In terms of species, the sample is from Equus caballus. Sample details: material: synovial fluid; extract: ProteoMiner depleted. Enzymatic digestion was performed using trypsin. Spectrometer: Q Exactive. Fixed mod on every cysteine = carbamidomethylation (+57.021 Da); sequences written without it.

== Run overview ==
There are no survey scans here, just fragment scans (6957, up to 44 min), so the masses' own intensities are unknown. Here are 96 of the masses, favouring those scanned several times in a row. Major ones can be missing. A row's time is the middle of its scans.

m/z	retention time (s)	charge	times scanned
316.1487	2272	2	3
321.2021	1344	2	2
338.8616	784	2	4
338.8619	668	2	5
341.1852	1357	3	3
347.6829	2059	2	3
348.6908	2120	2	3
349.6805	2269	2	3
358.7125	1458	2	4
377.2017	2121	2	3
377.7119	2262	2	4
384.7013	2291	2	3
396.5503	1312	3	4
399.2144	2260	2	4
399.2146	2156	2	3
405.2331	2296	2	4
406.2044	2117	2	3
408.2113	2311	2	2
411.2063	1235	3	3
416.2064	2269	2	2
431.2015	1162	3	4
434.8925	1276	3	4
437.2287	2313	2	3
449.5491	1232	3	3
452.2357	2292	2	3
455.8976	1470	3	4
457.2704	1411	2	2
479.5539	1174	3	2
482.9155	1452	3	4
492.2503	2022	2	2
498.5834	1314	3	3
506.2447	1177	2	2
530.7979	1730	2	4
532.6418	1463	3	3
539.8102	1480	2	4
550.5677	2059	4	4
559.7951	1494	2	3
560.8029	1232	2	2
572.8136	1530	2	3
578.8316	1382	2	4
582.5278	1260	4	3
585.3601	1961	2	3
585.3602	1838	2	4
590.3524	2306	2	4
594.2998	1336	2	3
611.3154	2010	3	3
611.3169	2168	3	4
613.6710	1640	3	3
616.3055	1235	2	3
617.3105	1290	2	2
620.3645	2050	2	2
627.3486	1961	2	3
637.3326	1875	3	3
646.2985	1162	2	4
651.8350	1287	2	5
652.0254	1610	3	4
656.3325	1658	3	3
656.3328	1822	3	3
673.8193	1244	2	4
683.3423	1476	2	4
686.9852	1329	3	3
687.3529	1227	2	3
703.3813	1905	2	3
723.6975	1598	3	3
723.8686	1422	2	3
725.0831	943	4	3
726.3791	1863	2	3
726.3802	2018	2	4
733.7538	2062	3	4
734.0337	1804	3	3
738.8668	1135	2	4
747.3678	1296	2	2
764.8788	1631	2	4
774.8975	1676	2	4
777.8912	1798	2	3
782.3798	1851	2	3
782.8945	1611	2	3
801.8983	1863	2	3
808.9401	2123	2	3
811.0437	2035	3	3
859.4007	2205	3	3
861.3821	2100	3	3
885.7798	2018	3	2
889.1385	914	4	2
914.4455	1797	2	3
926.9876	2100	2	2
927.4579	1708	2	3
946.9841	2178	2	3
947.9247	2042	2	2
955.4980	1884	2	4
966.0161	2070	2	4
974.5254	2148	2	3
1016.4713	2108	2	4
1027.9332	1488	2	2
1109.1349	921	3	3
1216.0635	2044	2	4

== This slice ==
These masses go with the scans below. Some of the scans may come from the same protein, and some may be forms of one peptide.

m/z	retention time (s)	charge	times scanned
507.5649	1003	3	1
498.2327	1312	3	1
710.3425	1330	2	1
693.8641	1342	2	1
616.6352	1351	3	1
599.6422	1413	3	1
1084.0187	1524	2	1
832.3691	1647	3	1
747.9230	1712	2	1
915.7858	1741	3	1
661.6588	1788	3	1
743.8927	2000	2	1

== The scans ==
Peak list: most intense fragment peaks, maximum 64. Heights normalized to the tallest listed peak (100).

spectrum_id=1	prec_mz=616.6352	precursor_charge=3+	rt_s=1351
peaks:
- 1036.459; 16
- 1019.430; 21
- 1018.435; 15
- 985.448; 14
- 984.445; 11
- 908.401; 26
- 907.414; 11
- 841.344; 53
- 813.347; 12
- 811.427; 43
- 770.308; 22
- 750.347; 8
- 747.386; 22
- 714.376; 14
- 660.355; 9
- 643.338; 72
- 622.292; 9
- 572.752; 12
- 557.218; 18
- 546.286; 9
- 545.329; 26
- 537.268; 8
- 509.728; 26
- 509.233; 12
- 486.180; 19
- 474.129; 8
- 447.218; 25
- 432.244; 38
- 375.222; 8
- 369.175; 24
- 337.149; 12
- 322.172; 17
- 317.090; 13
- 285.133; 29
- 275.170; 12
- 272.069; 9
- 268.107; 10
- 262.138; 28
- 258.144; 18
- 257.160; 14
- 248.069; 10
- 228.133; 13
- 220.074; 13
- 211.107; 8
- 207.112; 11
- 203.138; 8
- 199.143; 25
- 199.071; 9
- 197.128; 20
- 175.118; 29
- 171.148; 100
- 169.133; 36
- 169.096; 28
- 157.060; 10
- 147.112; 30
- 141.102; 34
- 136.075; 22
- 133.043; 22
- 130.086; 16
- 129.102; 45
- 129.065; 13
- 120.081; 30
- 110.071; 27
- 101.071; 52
Peak labels:
| m/z | ion |
|---|---|
| 147.112 | y_1 +K |
| 275.170 | y_2 +Q |
| 447.218 | y_4 +GD |
| 546.286 | y_5 +V |
| 643.338 | y_6 +P |
| 322.172 | y_6^2 |
| 714.376 | y_7 +A |
| 811.427 | y_8 +P |
| 285.133 | b_2 +FH |
| 770.308 | b_7 |
| 841.344 | b_8 +A |
| 129.102 | y_1-H2O |
| 130.086 | y_1-NH3 |
| 257.160 | y_2-H2O |
| 258.144 | y_2-NH3 |
| 813.347 | a_8 |
| 369.175 | int. PVGD |
| 486.180 | int. PDTGD |
| 537.268 | int. PAPVGD |
| 557.218 | int. PDTGDA |
| 101.071 | imm(Q) |
| 110.071 | imm(H) |
| 120.081 | imm(F) |
Peptide call: FHPDTGDAPVPAPVGDQK (0.99)

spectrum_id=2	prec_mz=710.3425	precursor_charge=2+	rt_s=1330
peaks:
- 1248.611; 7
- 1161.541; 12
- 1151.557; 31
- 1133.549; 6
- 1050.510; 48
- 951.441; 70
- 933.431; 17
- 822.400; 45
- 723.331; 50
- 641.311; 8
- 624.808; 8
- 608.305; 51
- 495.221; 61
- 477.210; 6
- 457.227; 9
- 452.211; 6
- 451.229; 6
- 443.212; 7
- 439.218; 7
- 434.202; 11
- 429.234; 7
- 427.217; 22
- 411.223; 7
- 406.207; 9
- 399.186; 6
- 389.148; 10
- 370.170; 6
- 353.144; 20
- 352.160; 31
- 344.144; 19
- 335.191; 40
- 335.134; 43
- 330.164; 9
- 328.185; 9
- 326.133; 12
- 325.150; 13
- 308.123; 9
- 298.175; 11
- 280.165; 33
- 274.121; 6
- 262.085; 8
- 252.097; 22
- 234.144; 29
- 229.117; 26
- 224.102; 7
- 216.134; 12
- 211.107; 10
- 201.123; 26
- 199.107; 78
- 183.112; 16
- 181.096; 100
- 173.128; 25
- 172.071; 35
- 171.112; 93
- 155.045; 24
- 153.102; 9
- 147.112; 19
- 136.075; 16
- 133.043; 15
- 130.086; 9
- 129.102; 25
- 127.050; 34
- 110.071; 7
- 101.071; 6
Peak labels:
| m/z | ion |
|---|---|
| 147.112 | y_1 +K |
| 234.144 | y_2 +S |
| 335.191 | y_3 +T |
| 495.221 | y_4 +C |
| 608.305 | y_5 +L |
| 723.331 | y_6 +D |
| 822.400 | y_7 +V |
| 951.441 | y_8 +E |
| 1050.510 | y_9 +V |
| 1151.557 | y_10 +T |
| 1248.611 | y_11 +P |
| 624.808 | y_11^2 |
| 172.071 | b_2 +GN |
| 370.170 | b_4 +PT |
| 129.102 | y_1-H2O |
| 130.086 | y_1-NH3 |
| 216.134 | y_2-H2O |
| 477.210 | y_4-H2O |
| 933.431 | y_8-H2O |
| 1133.549 | y_10-H2O |
| 155.045 | b_2-NH3 |
| 252.097 | b_3-NH3 |
| 352.160 | b_4-H2O |
| 353.144 | b_4-NH3 |
| 451.229 | b_5-H2O |
| 452.211 | b_5-NH3 |
| 171.112 | int. PT-CO |
| 173.128 | int. TV-CO |
| 181.096 | int. PT-H2O |
| 183.112 | int. TV-H2O |
| 199.107 | int. PT |
| 201.123 | int. TV |
| 211.107 | int. VE-H2O |
| 229.117 | int. VE |
| 262.085 | int. CT |
| 274.121 | int. LC |
| 280.165 | int. PTV-H2O |
| 298.175 | int. PTV |
| 326.133 | int. EVD-H2O |
| 328.185 | int. VEV |
| 330.164 | int. TVE |
| 344.144 | int. EVD |
| 389.148 | int. DLC |
| 427.217 | int. PTVE |
| 429.234 | int. TVEV |
| 443.212 | int. VEVD |
| 457.227 | int. EVDL |
| 641.311 | int. PTVEVD |
| 133.043 | imm(C(cam)) |
Peptide call: GNPTVEVDLCTSK (0.99)

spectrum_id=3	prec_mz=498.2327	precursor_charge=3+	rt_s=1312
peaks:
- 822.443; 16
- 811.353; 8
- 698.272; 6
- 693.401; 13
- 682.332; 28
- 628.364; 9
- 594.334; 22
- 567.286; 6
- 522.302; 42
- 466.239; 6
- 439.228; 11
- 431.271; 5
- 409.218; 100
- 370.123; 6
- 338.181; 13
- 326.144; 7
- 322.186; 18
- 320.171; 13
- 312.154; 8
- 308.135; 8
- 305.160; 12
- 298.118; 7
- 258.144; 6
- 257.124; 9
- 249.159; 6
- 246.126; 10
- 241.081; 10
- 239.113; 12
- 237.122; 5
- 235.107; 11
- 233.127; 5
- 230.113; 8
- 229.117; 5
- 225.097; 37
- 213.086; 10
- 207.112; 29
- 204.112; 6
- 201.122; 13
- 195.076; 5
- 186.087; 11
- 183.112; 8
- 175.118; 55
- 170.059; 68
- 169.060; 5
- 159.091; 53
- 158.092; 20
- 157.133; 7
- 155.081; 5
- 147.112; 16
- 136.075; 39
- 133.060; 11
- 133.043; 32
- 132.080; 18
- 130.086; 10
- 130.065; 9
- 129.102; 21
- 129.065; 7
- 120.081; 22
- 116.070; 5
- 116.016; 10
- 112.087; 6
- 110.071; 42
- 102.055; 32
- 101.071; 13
Peak labels:
| m/z | ion |
|---|---|
| 175.118 | y_1 +R |
| 322.186 | y_2 +F |
| 409.218 | y_3 +S |
| 522.302 | y_4 +L |
| 682.332 | y_5 +C |
| 201.122 | b_2 +IS |
| 338.181 | b_3 +H |
| 439.228 | b_4 +T |
| 567.286 | b_5 +Q |
| 811.353 | b_7 +ED |
| 158.092 | y_1-NH3 |
| 305.160 | y_2-NH3 |
| 183.112 | b_2-H2O |
| 320.171 | b_3-H2O |
| 308.135 | int. SHT-H2O |
| 326.144 | int. SHT |
| 101.071 | imm(Q) |
| 102.055 | imm(E) |
| 110.071 | imm(H) |
| 112.087 | imm(R-NH3) |
| 120.081 | imm(F) |
| 133.043 | imm(C(cam)) |
Peptide call: ISHTQEDCLSFR (0.99)
Likely also present: WQEEVEVYRQK [z=3] - y_1 147.112, y_3 431.271, y_4 594.334, y_5 693.401, y_6 822.443

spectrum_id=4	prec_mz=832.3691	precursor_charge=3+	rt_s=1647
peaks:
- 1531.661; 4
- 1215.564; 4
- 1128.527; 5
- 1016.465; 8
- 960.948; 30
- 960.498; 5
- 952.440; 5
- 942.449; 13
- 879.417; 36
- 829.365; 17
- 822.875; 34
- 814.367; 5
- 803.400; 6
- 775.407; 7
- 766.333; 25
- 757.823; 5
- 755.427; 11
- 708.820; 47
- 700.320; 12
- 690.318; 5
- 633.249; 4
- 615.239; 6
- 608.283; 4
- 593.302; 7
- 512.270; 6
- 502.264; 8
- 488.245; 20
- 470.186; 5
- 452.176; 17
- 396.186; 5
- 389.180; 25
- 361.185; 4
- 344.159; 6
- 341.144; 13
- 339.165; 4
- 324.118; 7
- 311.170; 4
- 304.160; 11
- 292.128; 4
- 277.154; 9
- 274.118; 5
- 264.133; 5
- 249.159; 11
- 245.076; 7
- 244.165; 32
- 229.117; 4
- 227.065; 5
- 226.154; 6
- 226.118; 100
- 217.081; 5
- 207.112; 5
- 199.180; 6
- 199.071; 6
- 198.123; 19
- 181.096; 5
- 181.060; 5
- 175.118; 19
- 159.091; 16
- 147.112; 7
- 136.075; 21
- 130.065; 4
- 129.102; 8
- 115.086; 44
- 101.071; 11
Peak labels: no assignments
Peptide call: no peptide assigned

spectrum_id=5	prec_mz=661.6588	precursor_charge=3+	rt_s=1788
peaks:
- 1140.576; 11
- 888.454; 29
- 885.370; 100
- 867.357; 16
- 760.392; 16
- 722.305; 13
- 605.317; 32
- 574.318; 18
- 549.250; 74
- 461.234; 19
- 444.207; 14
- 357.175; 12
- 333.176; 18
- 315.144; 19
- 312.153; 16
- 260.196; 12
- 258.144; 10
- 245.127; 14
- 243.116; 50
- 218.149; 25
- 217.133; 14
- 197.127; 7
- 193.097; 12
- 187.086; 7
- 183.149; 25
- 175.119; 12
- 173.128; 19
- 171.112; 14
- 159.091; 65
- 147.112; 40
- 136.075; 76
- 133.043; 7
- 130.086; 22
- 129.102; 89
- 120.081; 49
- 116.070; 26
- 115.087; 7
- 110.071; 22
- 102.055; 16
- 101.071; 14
Peak labels:
| m/z | ion |
|---|---|
| 147.112 | y_1 +K |
| 218.149 | y_2 +A |
| 333.176 | y_3 +D |
| 461.234 | y_4 +Q |
| 574.318 | y_5 +L |
| 760.392 | y_6 +W |
| 888.454 | y_8 +GA |
| 885.370 | b_7 |
| 129.102 | y_1-H2O |
| 130.086 | y_1-NH3 |
| 444.207 | y_4-NH3 |
| 867.357 | b_7-H2O |
| 171.112 | int. LG |
| 315.144 | int. GAW |
| 357.175 | int. LQD |
| 101.071 | imm(Q) |
| 102.055 | imm(E) |
| 136.075 | imm(Y) |
| 159.091 | imm(W) |
Peptide call: YYRESADPLGAWLQDAK (0.99)

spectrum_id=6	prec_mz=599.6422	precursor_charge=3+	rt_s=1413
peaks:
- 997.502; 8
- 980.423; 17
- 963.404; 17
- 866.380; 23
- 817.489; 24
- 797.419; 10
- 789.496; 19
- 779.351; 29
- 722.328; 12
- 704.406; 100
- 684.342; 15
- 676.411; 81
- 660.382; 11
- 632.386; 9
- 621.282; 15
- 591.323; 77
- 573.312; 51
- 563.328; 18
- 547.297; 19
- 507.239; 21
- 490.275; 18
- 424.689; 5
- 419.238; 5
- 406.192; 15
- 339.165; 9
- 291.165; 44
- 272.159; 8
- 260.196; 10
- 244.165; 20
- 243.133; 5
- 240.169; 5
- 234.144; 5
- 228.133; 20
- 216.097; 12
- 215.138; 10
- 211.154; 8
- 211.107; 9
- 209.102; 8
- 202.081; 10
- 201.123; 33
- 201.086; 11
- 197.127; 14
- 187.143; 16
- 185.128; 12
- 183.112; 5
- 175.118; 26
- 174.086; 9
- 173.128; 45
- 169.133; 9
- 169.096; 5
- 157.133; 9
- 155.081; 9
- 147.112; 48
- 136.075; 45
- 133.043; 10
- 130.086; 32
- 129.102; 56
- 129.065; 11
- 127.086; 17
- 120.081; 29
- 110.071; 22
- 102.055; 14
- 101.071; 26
Peak labels:
| m/z | ion |
|---|---|
| 147.112 | y_1 +K |
| 234.144 | y_2 +S |
| 291.165 | y_3 +G |
| 406.192 | y_4 +D |
| 507.239 | y_5 +T |
| 621.282 | y_6 +N |
| 722.328 | y_7 +T |
| 779.351 | y_8 +G |
| 866.380 | y_9 +S |
| 980.423 | y_10 +N |
| 419.238 | b_3 +RVY |
| 490.275 | b_4 +A |
| 591.323 | b_5 +T |
| 704.406 | b_6 +I |
| 817.489 | b_7 +L |
| 129.102 | y_1-H2O |
| 130.086 | y_1-NH3 |
| 424.689 | y_9-H2O^2 |
| 963.404 | y_10-NH3 |
| 120.081 | b_2-NH3^2 |
| 573.312 | b_5-H2O |
| 563.328 | a_5 |
| 676.411 | a_6 |
| 789.496 | a_7 |
| 174.086 | int. NS-CO |
| 187.143 | int. TI-CO |
| 197.127 | int. TI-H2O |
| 202.081 | int. NS |
| 215.138 | int. TI |
| 216.097 | int. TN |
| 228.133 | int. LN |
| 136.075 | imm(Y) |
Peptide call: RVYATILNSGTNTDGSK (0.99)
Likely also present: SLAELSGHLDR [z=2] - y_1 175.118, b_2 201.123, b_3 272.159, y_6 684.342, y_7 797.419, y_9 997.502

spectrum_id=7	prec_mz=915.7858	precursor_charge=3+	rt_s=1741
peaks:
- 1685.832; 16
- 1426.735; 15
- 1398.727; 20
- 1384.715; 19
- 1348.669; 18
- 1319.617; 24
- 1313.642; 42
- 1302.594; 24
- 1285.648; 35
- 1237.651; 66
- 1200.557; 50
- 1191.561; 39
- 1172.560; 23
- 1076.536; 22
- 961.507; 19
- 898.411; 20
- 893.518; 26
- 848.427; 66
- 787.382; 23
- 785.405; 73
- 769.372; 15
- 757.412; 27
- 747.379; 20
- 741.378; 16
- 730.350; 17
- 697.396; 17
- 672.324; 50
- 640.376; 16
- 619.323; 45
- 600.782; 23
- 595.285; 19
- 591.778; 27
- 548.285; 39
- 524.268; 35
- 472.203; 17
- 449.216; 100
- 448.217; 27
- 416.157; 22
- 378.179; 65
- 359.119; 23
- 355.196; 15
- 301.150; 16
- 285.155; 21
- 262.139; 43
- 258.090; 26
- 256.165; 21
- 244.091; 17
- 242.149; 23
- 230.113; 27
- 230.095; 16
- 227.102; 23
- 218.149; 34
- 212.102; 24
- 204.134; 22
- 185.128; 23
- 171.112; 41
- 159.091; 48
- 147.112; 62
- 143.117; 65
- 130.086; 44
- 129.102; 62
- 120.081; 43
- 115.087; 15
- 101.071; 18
Peak labels:
| m/z | ion |
|---|---|
| 147.112 | y_1 +K |
| 218.149 | y_2 +A |
| 378.179 | y_3 +C |
| 449.216 | y_4 +A |
| 548.285 | y_5 +V |
| 619.323 | y_6 +A |
| 747.379 | y_7 +Q |
| 848.427 | y_8 +T |
| 961.507 | y_9 +I |
| 1076.536 | y_10 +D |
| 1191.561 | y_11 +D |
| 1319.617 | y_12 +Q |
| 171.112 | b_2 +AV |
| 285.155 | b_3 +N |
| 672.324 | b_6 +ACR |
| 785.405 | b_7 +I |
| 1200.557 | b_11 |
| 600.782 | b_11^2 |
| 1313.642 | b_12 +L |
| 1426.735 | b_13 +L |
| 129.102 | y_1-H2O |
| 130.086 | y_1-NH3 |
| 730.350 | y_7-NH3 |
| 1302.594 | y_12-NH3 |
| 591.778 | b_11-H2O^2 |
| 143.117 | a_2 |
| 757.412 | a_7 |
| 1172.560 | a_11 |
| 1285.648 | a_12 |
| 1398.727 | a_13 |
| 185.128 | int. AL |
| 212.102 | int. TQ-H2O |
| 230.095 | int. PC-CO |
| 230.113 | int. TQ |
| 242.149 | int. LQ |
| 244.091 | int. QD |
| 258.090 | int. PC |
| 301.150 | int. TQA |
| 359.119 | int. QDD |
| 416.157 | int. PCSA |
| 472.203 | int. LQDD |
| 101.071 | imm(Q) |
Peptide call: AVNACRIPCSALLQDDITQAVACAK (0.99)

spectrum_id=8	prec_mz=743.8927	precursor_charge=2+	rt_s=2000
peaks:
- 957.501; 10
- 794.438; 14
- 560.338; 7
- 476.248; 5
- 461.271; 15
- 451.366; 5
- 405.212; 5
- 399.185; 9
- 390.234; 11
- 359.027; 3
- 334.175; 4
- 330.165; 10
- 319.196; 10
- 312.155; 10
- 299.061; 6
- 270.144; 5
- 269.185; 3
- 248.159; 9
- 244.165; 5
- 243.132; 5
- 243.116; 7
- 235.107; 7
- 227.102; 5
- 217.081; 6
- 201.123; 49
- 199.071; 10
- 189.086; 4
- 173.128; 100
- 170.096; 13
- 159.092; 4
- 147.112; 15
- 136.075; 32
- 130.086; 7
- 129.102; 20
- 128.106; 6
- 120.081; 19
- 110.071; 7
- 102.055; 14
Peak labels:
| m/z | ion |
|---|---|
| 147.112 | y_1 +K |
| 248.159 | y_2 +T |
| 319.196 | y_3 +A |
| 390.234 | y_4 +A |
| 461.271 | y_5 +A |
| 560.338 | y_6 +V |
| 794.438 | y_8 +SF |
| 957.501 | y_9 +Y |
| 201.123 | b_2 +SL |
| 330.165 | b_3 +E |
| 129.102 | y_1-H2O |
| 130.086 | y_1-NH3 |
| 312.155 | b_3-H2O |
| 399.185 | b_4-H2O |
| 173.128 | a_2 |
| 189.086 | int. ES-CO |
| 199.071 | int. ES-H2O |
| 217.081 | int. ES |
| 235.107 | int. SF |
| 243.132 | int. LE |
| 334.175 | int. SFV |
| 405.212 | int. SFVA |
| 102.055 | imm(E) |
| 120.081 | imm(F) |
| 136.075 | imm(Y) |
Peptide call: SLESLYSFVAAATK (0.99)

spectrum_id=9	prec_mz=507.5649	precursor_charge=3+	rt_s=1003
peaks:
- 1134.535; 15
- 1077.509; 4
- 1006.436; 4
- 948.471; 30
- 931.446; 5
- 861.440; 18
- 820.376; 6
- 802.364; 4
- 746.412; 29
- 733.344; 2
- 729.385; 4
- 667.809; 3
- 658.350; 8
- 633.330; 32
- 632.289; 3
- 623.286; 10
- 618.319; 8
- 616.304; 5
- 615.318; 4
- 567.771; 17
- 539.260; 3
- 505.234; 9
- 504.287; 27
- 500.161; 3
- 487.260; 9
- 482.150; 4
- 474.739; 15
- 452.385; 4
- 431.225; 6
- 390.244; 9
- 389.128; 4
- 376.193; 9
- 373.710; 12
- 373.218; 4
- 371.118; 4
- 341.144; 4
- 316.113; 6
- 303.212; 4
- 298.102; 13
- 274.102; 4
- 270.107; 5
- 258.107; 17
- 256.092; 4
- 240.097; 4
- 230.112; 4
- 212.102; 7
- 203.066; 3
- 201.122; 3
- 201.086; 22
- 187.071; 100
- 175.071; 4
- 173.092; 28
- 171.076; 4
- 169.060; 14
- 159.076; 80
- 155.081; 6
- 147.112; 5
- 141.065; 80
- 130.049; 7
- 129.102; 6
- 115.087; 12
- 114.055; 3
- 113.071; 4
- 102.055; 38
Peak labels:
| m/z | ion |
|---|---|
| 147.112 | y_1 +K |
| 303.212 | y_2 +R |
| 390.244 | y_3 +S |
| 504.287 | y_4 +N |
| 633.330 | y_5 +E |
| 746.412 | y_6 +L |
| 373.710 | y_6^2 |
| 861.440 | y_7 +D |
| 431.225 | y_7^2 |
| 948.471 | y_8 +S |
| 474.739 | y_8^2 |
| 1077.509 | y_9 +E |
| 539.260 | y_9^2 |
| 1134.535 | y_10 +G |
| 567.771 | y_10^2 |
| 632.289 | y_11^2 +E |
| 667.809 | y_12^2 +A |
| 187.071 | b_2 +AD |
| 258.107 | b_3 +A |
| 129.102 | y_1-H2O |
| 373.218 | y_3-NH3 |
| 487.260 | y_4-NH3 |
| 615.318 | y_5-H2O |
| 616.304 | y_5-NH3 |
| 729.385 | y_6-NH3 |
| 931.446 | y_8-NH3 |
| 623.286 | y_11-H2O^2 |
| 169.060 | b_2-H2O |
| 240.097 | b_3-H2O |
| 159.076 | a_2 |
| 230.112 | a_3 |
| 173.092 | int. AE-CO |
| 175.071 | int. SD-CO |
| 201.086 | int. AE |
| 203.066 | int. SD |
| 256.092 | int. GES-H2O |
| 274.102 | int. GES |
| 298.102 | int. DAE-H2O |
| 316.113 | int. DAE |
| 389.128 | int. GESD |
| 102.055 | imm(E) |
Peptide call: ADAEGESDLENSRK (0.99)

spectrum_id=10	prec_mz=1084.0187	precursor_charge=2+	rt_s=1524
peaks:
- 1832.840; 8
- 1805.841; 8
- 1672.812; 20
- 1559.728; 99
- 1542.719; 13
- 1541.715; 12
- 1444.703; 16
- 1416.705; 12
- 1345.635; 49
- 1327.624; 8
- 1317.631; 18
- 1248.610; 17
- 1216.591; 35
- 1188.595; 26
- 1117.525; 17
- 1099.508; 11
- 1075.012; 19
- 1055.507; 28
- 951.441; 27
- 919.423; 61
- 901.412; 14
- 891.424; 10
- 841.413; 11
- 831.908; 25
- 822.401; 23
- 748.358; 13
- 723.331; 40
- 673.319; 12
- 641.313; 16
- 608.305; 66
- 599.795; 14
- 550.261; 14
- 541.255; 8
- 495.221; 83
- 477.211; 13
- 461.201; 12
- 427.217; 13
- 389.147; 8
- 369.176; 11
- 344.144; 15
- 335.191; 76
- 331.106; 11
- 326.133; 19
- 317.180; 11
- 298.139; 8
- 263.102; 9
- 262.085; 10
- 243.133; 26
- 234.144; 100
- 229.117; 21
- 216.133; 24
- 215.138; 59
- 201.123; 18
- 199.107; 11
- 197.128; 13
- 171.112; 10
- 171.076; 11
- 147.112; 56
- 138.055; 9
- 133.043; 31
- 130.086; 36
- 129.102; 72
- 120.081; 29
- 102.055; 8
Compared with scan 2, the neutral mass is about 747.35 Da heavier. The peaks in common include that scan's y_2, y_3, y_4, y_5, y_6, y_7, y_8 and y_11. Shifted by that mass: scan 2's b_2 to 919.423 (b_8 here), b_4 to 1117.525 (b_10 here).
Peak labels:
| m/z | ion |
|---|---|
| 147.112 | y_1 +K |
| 234.144 | y_2 +S |
| 335.191 | y_3 +T |
| 495.221 | y_4 +C |
| 608.305 | y_5 +L |
| 723.331 | y_6 +D |
| 822.401 | y_7 +V |
| 951.441 | y_8 +E |
| 1248.610 | y_11 +PTV |
| 831.908 | y_15^2 |
| 243.133 | b_2 +EI |
| 748.358 | b_6 |
| 919.423 | b_8 +GN |
| 1117.525 | b_10 +PT |
| 1216.591 | b_11 +V |
| 1345.635 | b_12 +E |
| 673.319 | b_12^2 |
| 1444.703 | b_13 +V |
| 1559.728 | b_14 +D |
| 1672.812 | b_15 +L |
| 1832.840 | b_16 +C |
| 129.102 | y_1-H2O |
| 130.086 | y_1-NH3 |
| 216.133 | y_2-H2O |
| 317.180 | y_3-H2O |
| 477.211 | y_4-H2O |
| 901.412 | b_8-H2O |
| 1099.508 | b_10-H2O |
| 550.261 | b_10-H2O^2 |
| 599.795 | b_11-H2O^2 |
| 1327.624 | b_12-H2O |
| 1541.715 | b_14-H2O |
| 102.055 | a_1 |
| 215.138 | a_2 |
| 891.424 | a_8 |
| 1188.595 | a_11 |
| 1317.631 | a_12 |
| 1416.705 | a_13 |
| 1075.012 | precursor-H2O^2 |
| 171.112 | int. PT-CO |
| 199.107 | int. PT |
| 201.123 | int. TV |
| 229.117 | int. VE |
| 262.085 | int. CT |
| 263.102 | int. FD |
| 326.133 | int. EVD-H2O |
| 344.144 | int. EVD |
| 389.147 | int. DLC |
| 427.217 | int. PTVE |
| 641.313 | int. PTVEVD |
| 120.081 | imm(F) |
| 133.043 | imm(C(cam)) |
| 1542.719 | b_14-H2O+i |
Peptide call: EIFDSRGNPTVEVDLCTSK (0.99)

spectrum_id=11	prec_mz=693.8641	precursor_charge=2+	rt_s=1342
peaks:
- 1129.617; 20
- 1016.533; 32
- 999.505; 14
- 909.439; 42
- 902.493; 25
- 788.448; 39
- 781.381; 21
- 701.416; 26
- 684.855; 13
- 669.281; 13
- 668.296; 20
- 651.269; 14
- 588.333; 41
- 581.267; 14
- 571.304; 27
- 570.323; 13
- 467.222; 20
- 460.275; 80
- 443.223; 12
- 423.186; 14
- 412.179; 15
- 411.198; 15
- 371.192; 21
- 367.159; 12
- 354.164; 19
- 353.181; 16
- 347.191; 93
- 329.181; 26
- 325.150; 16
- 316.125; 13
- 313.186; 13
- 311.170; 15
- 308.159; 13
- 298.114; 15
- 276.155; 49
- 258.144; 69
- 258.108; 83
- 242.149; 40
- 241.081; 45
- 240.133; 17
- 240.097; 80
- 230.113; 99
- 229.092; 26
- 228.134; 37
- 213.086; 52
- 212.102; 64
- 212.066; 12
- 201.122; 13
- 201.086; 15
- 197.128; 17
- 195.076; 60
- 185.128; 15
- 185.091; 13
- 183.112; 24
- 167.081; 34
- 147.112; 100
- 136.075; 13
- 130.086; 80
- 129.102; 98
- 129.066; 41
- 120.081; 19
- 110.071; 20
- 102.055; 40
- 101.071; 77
Peak labels:
| m/z | ion |
|---|---|
| 147.112 | y_1 +K |
| 276.155 | y_2 +E |
| 347.191 | y_3 +A |
| 460.275 | y_4 +L |
| 588.333 | y_5 +Q |
| 701.416 | y_6 +L |
| 788.448 | y_7 +S |
| 902.493 | y_8 +N |
| 1016.533 | y_9 +N |
| 1129.617 | y_10 +L |
| 258.108 | b_2 +QE |
| 371.192 | b_3 +L |
| 129.102 | y_1-H2O |
| 130.086 | y_1-NH3 |
| 258.144 | y_2-H2O |
| 329.181 | y_3-H2O |
| 570.323 | y_5-H2O |
| 571.304 | y_5-NH3 |
| 999.505 | y_9-NH3 |
| 240.097 | b_2-H2O |
| 241.081 | b_2-NH3 |
| 353.181 | b_3-H2O |
| 354.164 | b_3-NH3 |
| 467.222 | b_4-H2O |
| 581.267 | b_5-H2O |
| 668.296 | b_6-H2O |
| 669.281 | b_6-NH3 |
| 781.381 | b_7-H2O |
| 909.439 | b_8-H2O |
| 101.071 | a_1 |
| 230.113 | a_2 |
| 684.855 | precursor-H2O^2 |
| 183.112 | int. SL-H2O |
| 185.128 | int. LA |
| 201.086 | int. AE |
| 201.122 | int. SL |
| 228.134 | int. LN |
| 229.092 | int. NN |
| 242.149 | int. LQ |
| 298.114 | int. NNS-H2O |
| 313.186 | int. QLA |
| 316.125 | int. NNS |
| 443.223 | int. NSLQ |
| 102.055 | imm(E) |
Peptide call: QELNNSLQLAEK (0.99)

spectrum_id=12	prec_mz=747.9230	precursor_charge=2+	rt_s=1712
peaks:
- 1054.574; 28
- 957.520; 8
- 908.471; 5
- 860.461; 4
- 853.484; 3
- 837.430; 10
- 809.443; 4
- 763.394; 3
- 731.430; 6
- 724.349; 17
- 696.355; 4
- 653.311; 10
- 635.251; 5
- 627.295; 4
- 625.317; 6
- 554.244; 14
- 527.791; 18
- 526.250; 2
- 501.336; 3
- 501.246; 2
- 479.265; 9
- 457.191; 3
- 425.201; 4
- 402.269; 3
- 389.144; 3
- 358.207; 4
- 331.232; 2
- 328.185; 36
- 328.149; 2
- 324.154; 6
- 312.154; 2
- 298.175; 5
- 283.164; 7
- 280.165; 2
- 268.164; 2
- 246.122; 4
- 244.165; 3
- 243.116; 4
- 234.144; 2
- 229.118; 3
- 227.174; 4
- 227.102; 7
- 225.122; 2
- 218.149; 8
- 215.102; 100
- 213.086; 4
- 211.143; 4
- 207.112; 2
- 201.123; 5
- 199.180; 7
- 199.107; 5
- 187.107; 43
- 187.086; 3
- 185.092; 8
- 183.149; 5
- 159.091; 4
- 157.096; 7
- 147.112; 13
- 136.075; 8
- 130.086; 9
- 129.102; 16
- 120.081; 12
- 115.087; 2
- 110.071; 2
Peak labels:
| m/z | ion |
|---|---|
| 147.112 | y_1 +K |
| 218.149 | y_2 +A |
| 331.232 | y_3 +L |
| 402.269 | y_4 +A |
| 501.336 | y_5 +V |
| 731.430 | y_7 +TE |
| 860.461 | y_8 +E |
| 957.520 | y_9 +P |
| 479.265 | y_9^2 |
| 1054.574 | y_10 +P |
| 527.791 | y_10^2 |
| 215.102 | b_2 +DV |
| 328.185 | b_3 +L |
| 129.102 | y_1-H2O |
| 130.086 | y_1-NH3 |
| 201.123 | y_2-NH3 |
| 187.107 | a_2 |
| 183.149 | int. LP-CO |
| 199.107 | int. PE-CO |
| 199.180 | int. LL-CO |
| 211.143 | int. LP |
| 227.102 | int. PE |
| 227.174 | int. LL |
| 229.118 | int. EV |
| 324.154 | int. PPE |
| 328.149 | int. PET |
| 425.201 | int. PPET |
| 457.191 | int. PETE |
| 554.244 | int. PPETE |
| 627.295 | int. PETEVA |
| 653.311 | int. PPETEV |
Peptide call: DVLLPPETEVALAK (0.99)

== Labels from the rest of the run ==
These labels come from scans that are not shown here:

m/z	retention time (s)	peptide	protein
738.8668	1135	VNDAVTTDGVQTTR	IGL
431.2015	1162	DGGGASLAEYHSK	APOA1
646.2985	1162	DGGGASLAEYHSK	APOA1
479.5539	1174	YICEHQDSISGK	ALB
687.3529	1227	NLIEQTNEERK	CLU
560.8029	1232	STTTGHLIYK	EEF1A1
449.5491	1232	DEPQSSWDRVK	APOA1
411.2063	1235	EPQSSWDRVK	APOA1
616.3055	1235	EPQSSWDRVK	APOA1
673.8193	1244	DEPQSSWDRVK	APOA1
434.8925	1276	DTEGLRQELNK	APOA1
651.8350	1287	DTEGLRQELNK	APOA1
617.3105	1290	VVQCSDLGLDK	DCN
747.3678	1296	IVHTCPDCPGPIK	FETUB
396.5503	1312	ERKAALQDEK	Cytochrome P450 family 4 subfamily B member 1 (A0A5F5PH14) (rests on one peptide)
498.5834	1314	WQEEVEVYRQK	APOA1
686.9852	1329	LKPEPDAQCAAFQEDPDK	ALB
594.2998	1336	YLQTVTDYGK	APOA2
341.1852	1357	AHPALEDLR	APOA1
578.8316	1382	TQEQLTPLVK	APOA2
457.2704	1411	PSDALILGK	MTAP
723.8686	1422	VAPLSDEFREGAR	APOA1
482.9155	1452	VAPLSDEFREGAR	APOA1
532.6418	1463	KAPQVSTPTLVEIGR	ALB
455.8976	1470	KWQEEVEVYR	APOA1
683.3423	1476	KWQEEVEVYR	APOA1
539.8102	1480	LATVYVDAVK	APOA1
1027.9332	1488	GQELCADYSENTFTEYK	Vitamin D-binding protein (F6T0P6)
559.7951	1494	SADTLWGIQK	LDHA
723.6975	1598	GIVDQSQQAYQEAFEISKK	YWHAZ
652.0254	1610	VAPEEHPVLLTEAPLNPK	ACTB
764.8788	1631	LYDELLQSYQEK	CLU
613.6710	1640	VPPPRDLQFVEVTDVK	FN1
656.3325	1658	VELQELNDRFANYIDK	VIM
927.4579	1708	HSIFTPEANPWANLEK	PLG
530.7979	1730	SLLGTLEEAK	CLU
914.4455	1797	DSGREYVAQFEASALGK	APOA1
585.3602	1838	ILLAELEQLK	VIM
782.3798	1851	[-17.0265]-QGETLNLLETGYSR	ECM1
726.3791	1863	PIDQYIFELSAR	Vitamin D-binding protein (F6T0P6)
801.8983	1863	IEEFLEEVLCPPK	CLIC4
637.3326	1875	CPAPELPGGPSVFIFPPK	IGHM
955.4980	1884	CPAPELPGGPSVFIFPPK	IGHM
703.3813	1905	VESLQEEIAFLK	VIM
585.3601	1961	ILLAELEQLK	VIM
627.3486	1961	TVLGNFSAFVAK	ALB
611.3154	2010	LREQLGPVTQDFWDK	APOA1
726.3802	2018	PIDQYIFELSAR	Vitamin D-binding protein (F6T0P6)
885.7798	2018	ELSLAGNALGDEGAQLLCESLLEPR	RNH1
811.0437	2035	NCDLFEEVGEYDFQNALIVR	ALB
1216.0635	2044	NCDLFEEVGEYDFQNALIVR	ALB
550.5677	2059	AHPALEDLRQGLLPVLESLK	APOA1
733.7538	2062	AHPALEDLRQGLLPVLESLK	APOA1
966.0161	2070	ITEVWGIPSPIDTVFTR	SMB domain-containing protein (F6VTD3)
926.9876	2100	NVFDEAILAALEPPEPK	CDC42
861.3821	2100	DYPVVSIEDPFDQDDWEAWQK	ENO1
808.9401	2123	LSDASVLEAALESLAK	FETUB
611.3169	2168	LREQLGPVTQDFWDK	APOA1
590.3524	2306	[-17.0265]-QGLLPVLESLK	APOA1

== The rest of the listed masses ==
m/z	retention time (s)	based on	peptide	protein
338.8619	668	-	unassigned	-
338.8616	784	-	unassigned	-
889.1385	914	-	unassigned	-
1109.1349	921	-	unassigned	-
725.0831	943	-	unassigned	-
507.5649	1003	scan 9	ADAEGESDLENSRK	TLN1
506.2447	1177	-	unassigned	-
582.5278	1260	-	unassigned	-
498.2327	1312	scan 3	ISHTQEDCLSFR	Complement C3 (A0A9L0RG95)
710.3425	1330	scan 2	GNPTVEVDLCTSK	ENO1
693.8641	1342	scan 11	QELNNSLQLAEK	CLU
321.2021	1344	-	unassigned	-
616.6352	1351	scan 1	FHPDTGDAPVPAPVGDQK	NUCB1
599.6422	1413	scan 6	RVYATILNSGTNTDGSK	FASN
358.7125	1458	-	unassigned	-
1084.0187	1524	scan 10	EIFDSRGNPTVEVDLCTSK	ENO1
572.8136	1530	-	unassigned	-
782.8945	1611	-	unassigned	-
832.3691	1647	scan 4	unassigned	-
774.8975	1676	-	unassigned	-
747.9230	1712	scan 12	DVLLPPETEVALAK	MAP4
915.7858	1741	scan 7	AVNACRIPCSALLQDDITQAVACAK	LYZ
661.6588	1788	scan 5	YYRESADPLGAWLQDAK	PLEC
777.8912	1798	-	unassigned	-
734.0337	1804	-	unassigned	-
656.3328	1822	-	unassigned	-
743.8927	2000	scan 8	SLESLYSFVAAATK	PLEC
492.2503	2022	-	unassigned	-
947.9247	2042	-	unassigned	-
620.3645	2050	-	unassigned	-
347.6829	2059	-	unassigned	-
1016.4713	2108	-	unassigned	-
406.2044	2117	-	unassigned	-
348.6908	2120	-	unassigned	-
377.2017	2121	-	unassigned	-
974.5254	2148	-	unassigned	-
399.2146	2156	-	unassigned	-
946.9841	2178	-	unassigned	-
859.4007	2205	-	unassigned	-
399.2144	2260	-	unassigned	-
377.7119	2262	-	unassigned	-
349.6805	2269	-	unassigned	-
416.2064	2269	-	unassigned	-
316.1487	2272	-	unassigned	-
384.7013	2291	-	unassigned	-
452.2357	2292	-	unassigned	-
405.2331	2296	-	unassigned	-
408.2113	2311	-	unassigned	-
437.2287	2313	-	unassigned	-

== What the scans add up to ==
- Scans 2 and 10: 2 peptides of phosphopyruvate hydratase (ENO1, A0A3Q2IEM4). These scans cover residues 133-151 of its 557 residues.
- Scans 5 and 8: 2 peptides of Plectin (PLEC, A0A9L0RSR0). These scans cover residues 844-857 and 1441-1457 of its 4777 residues.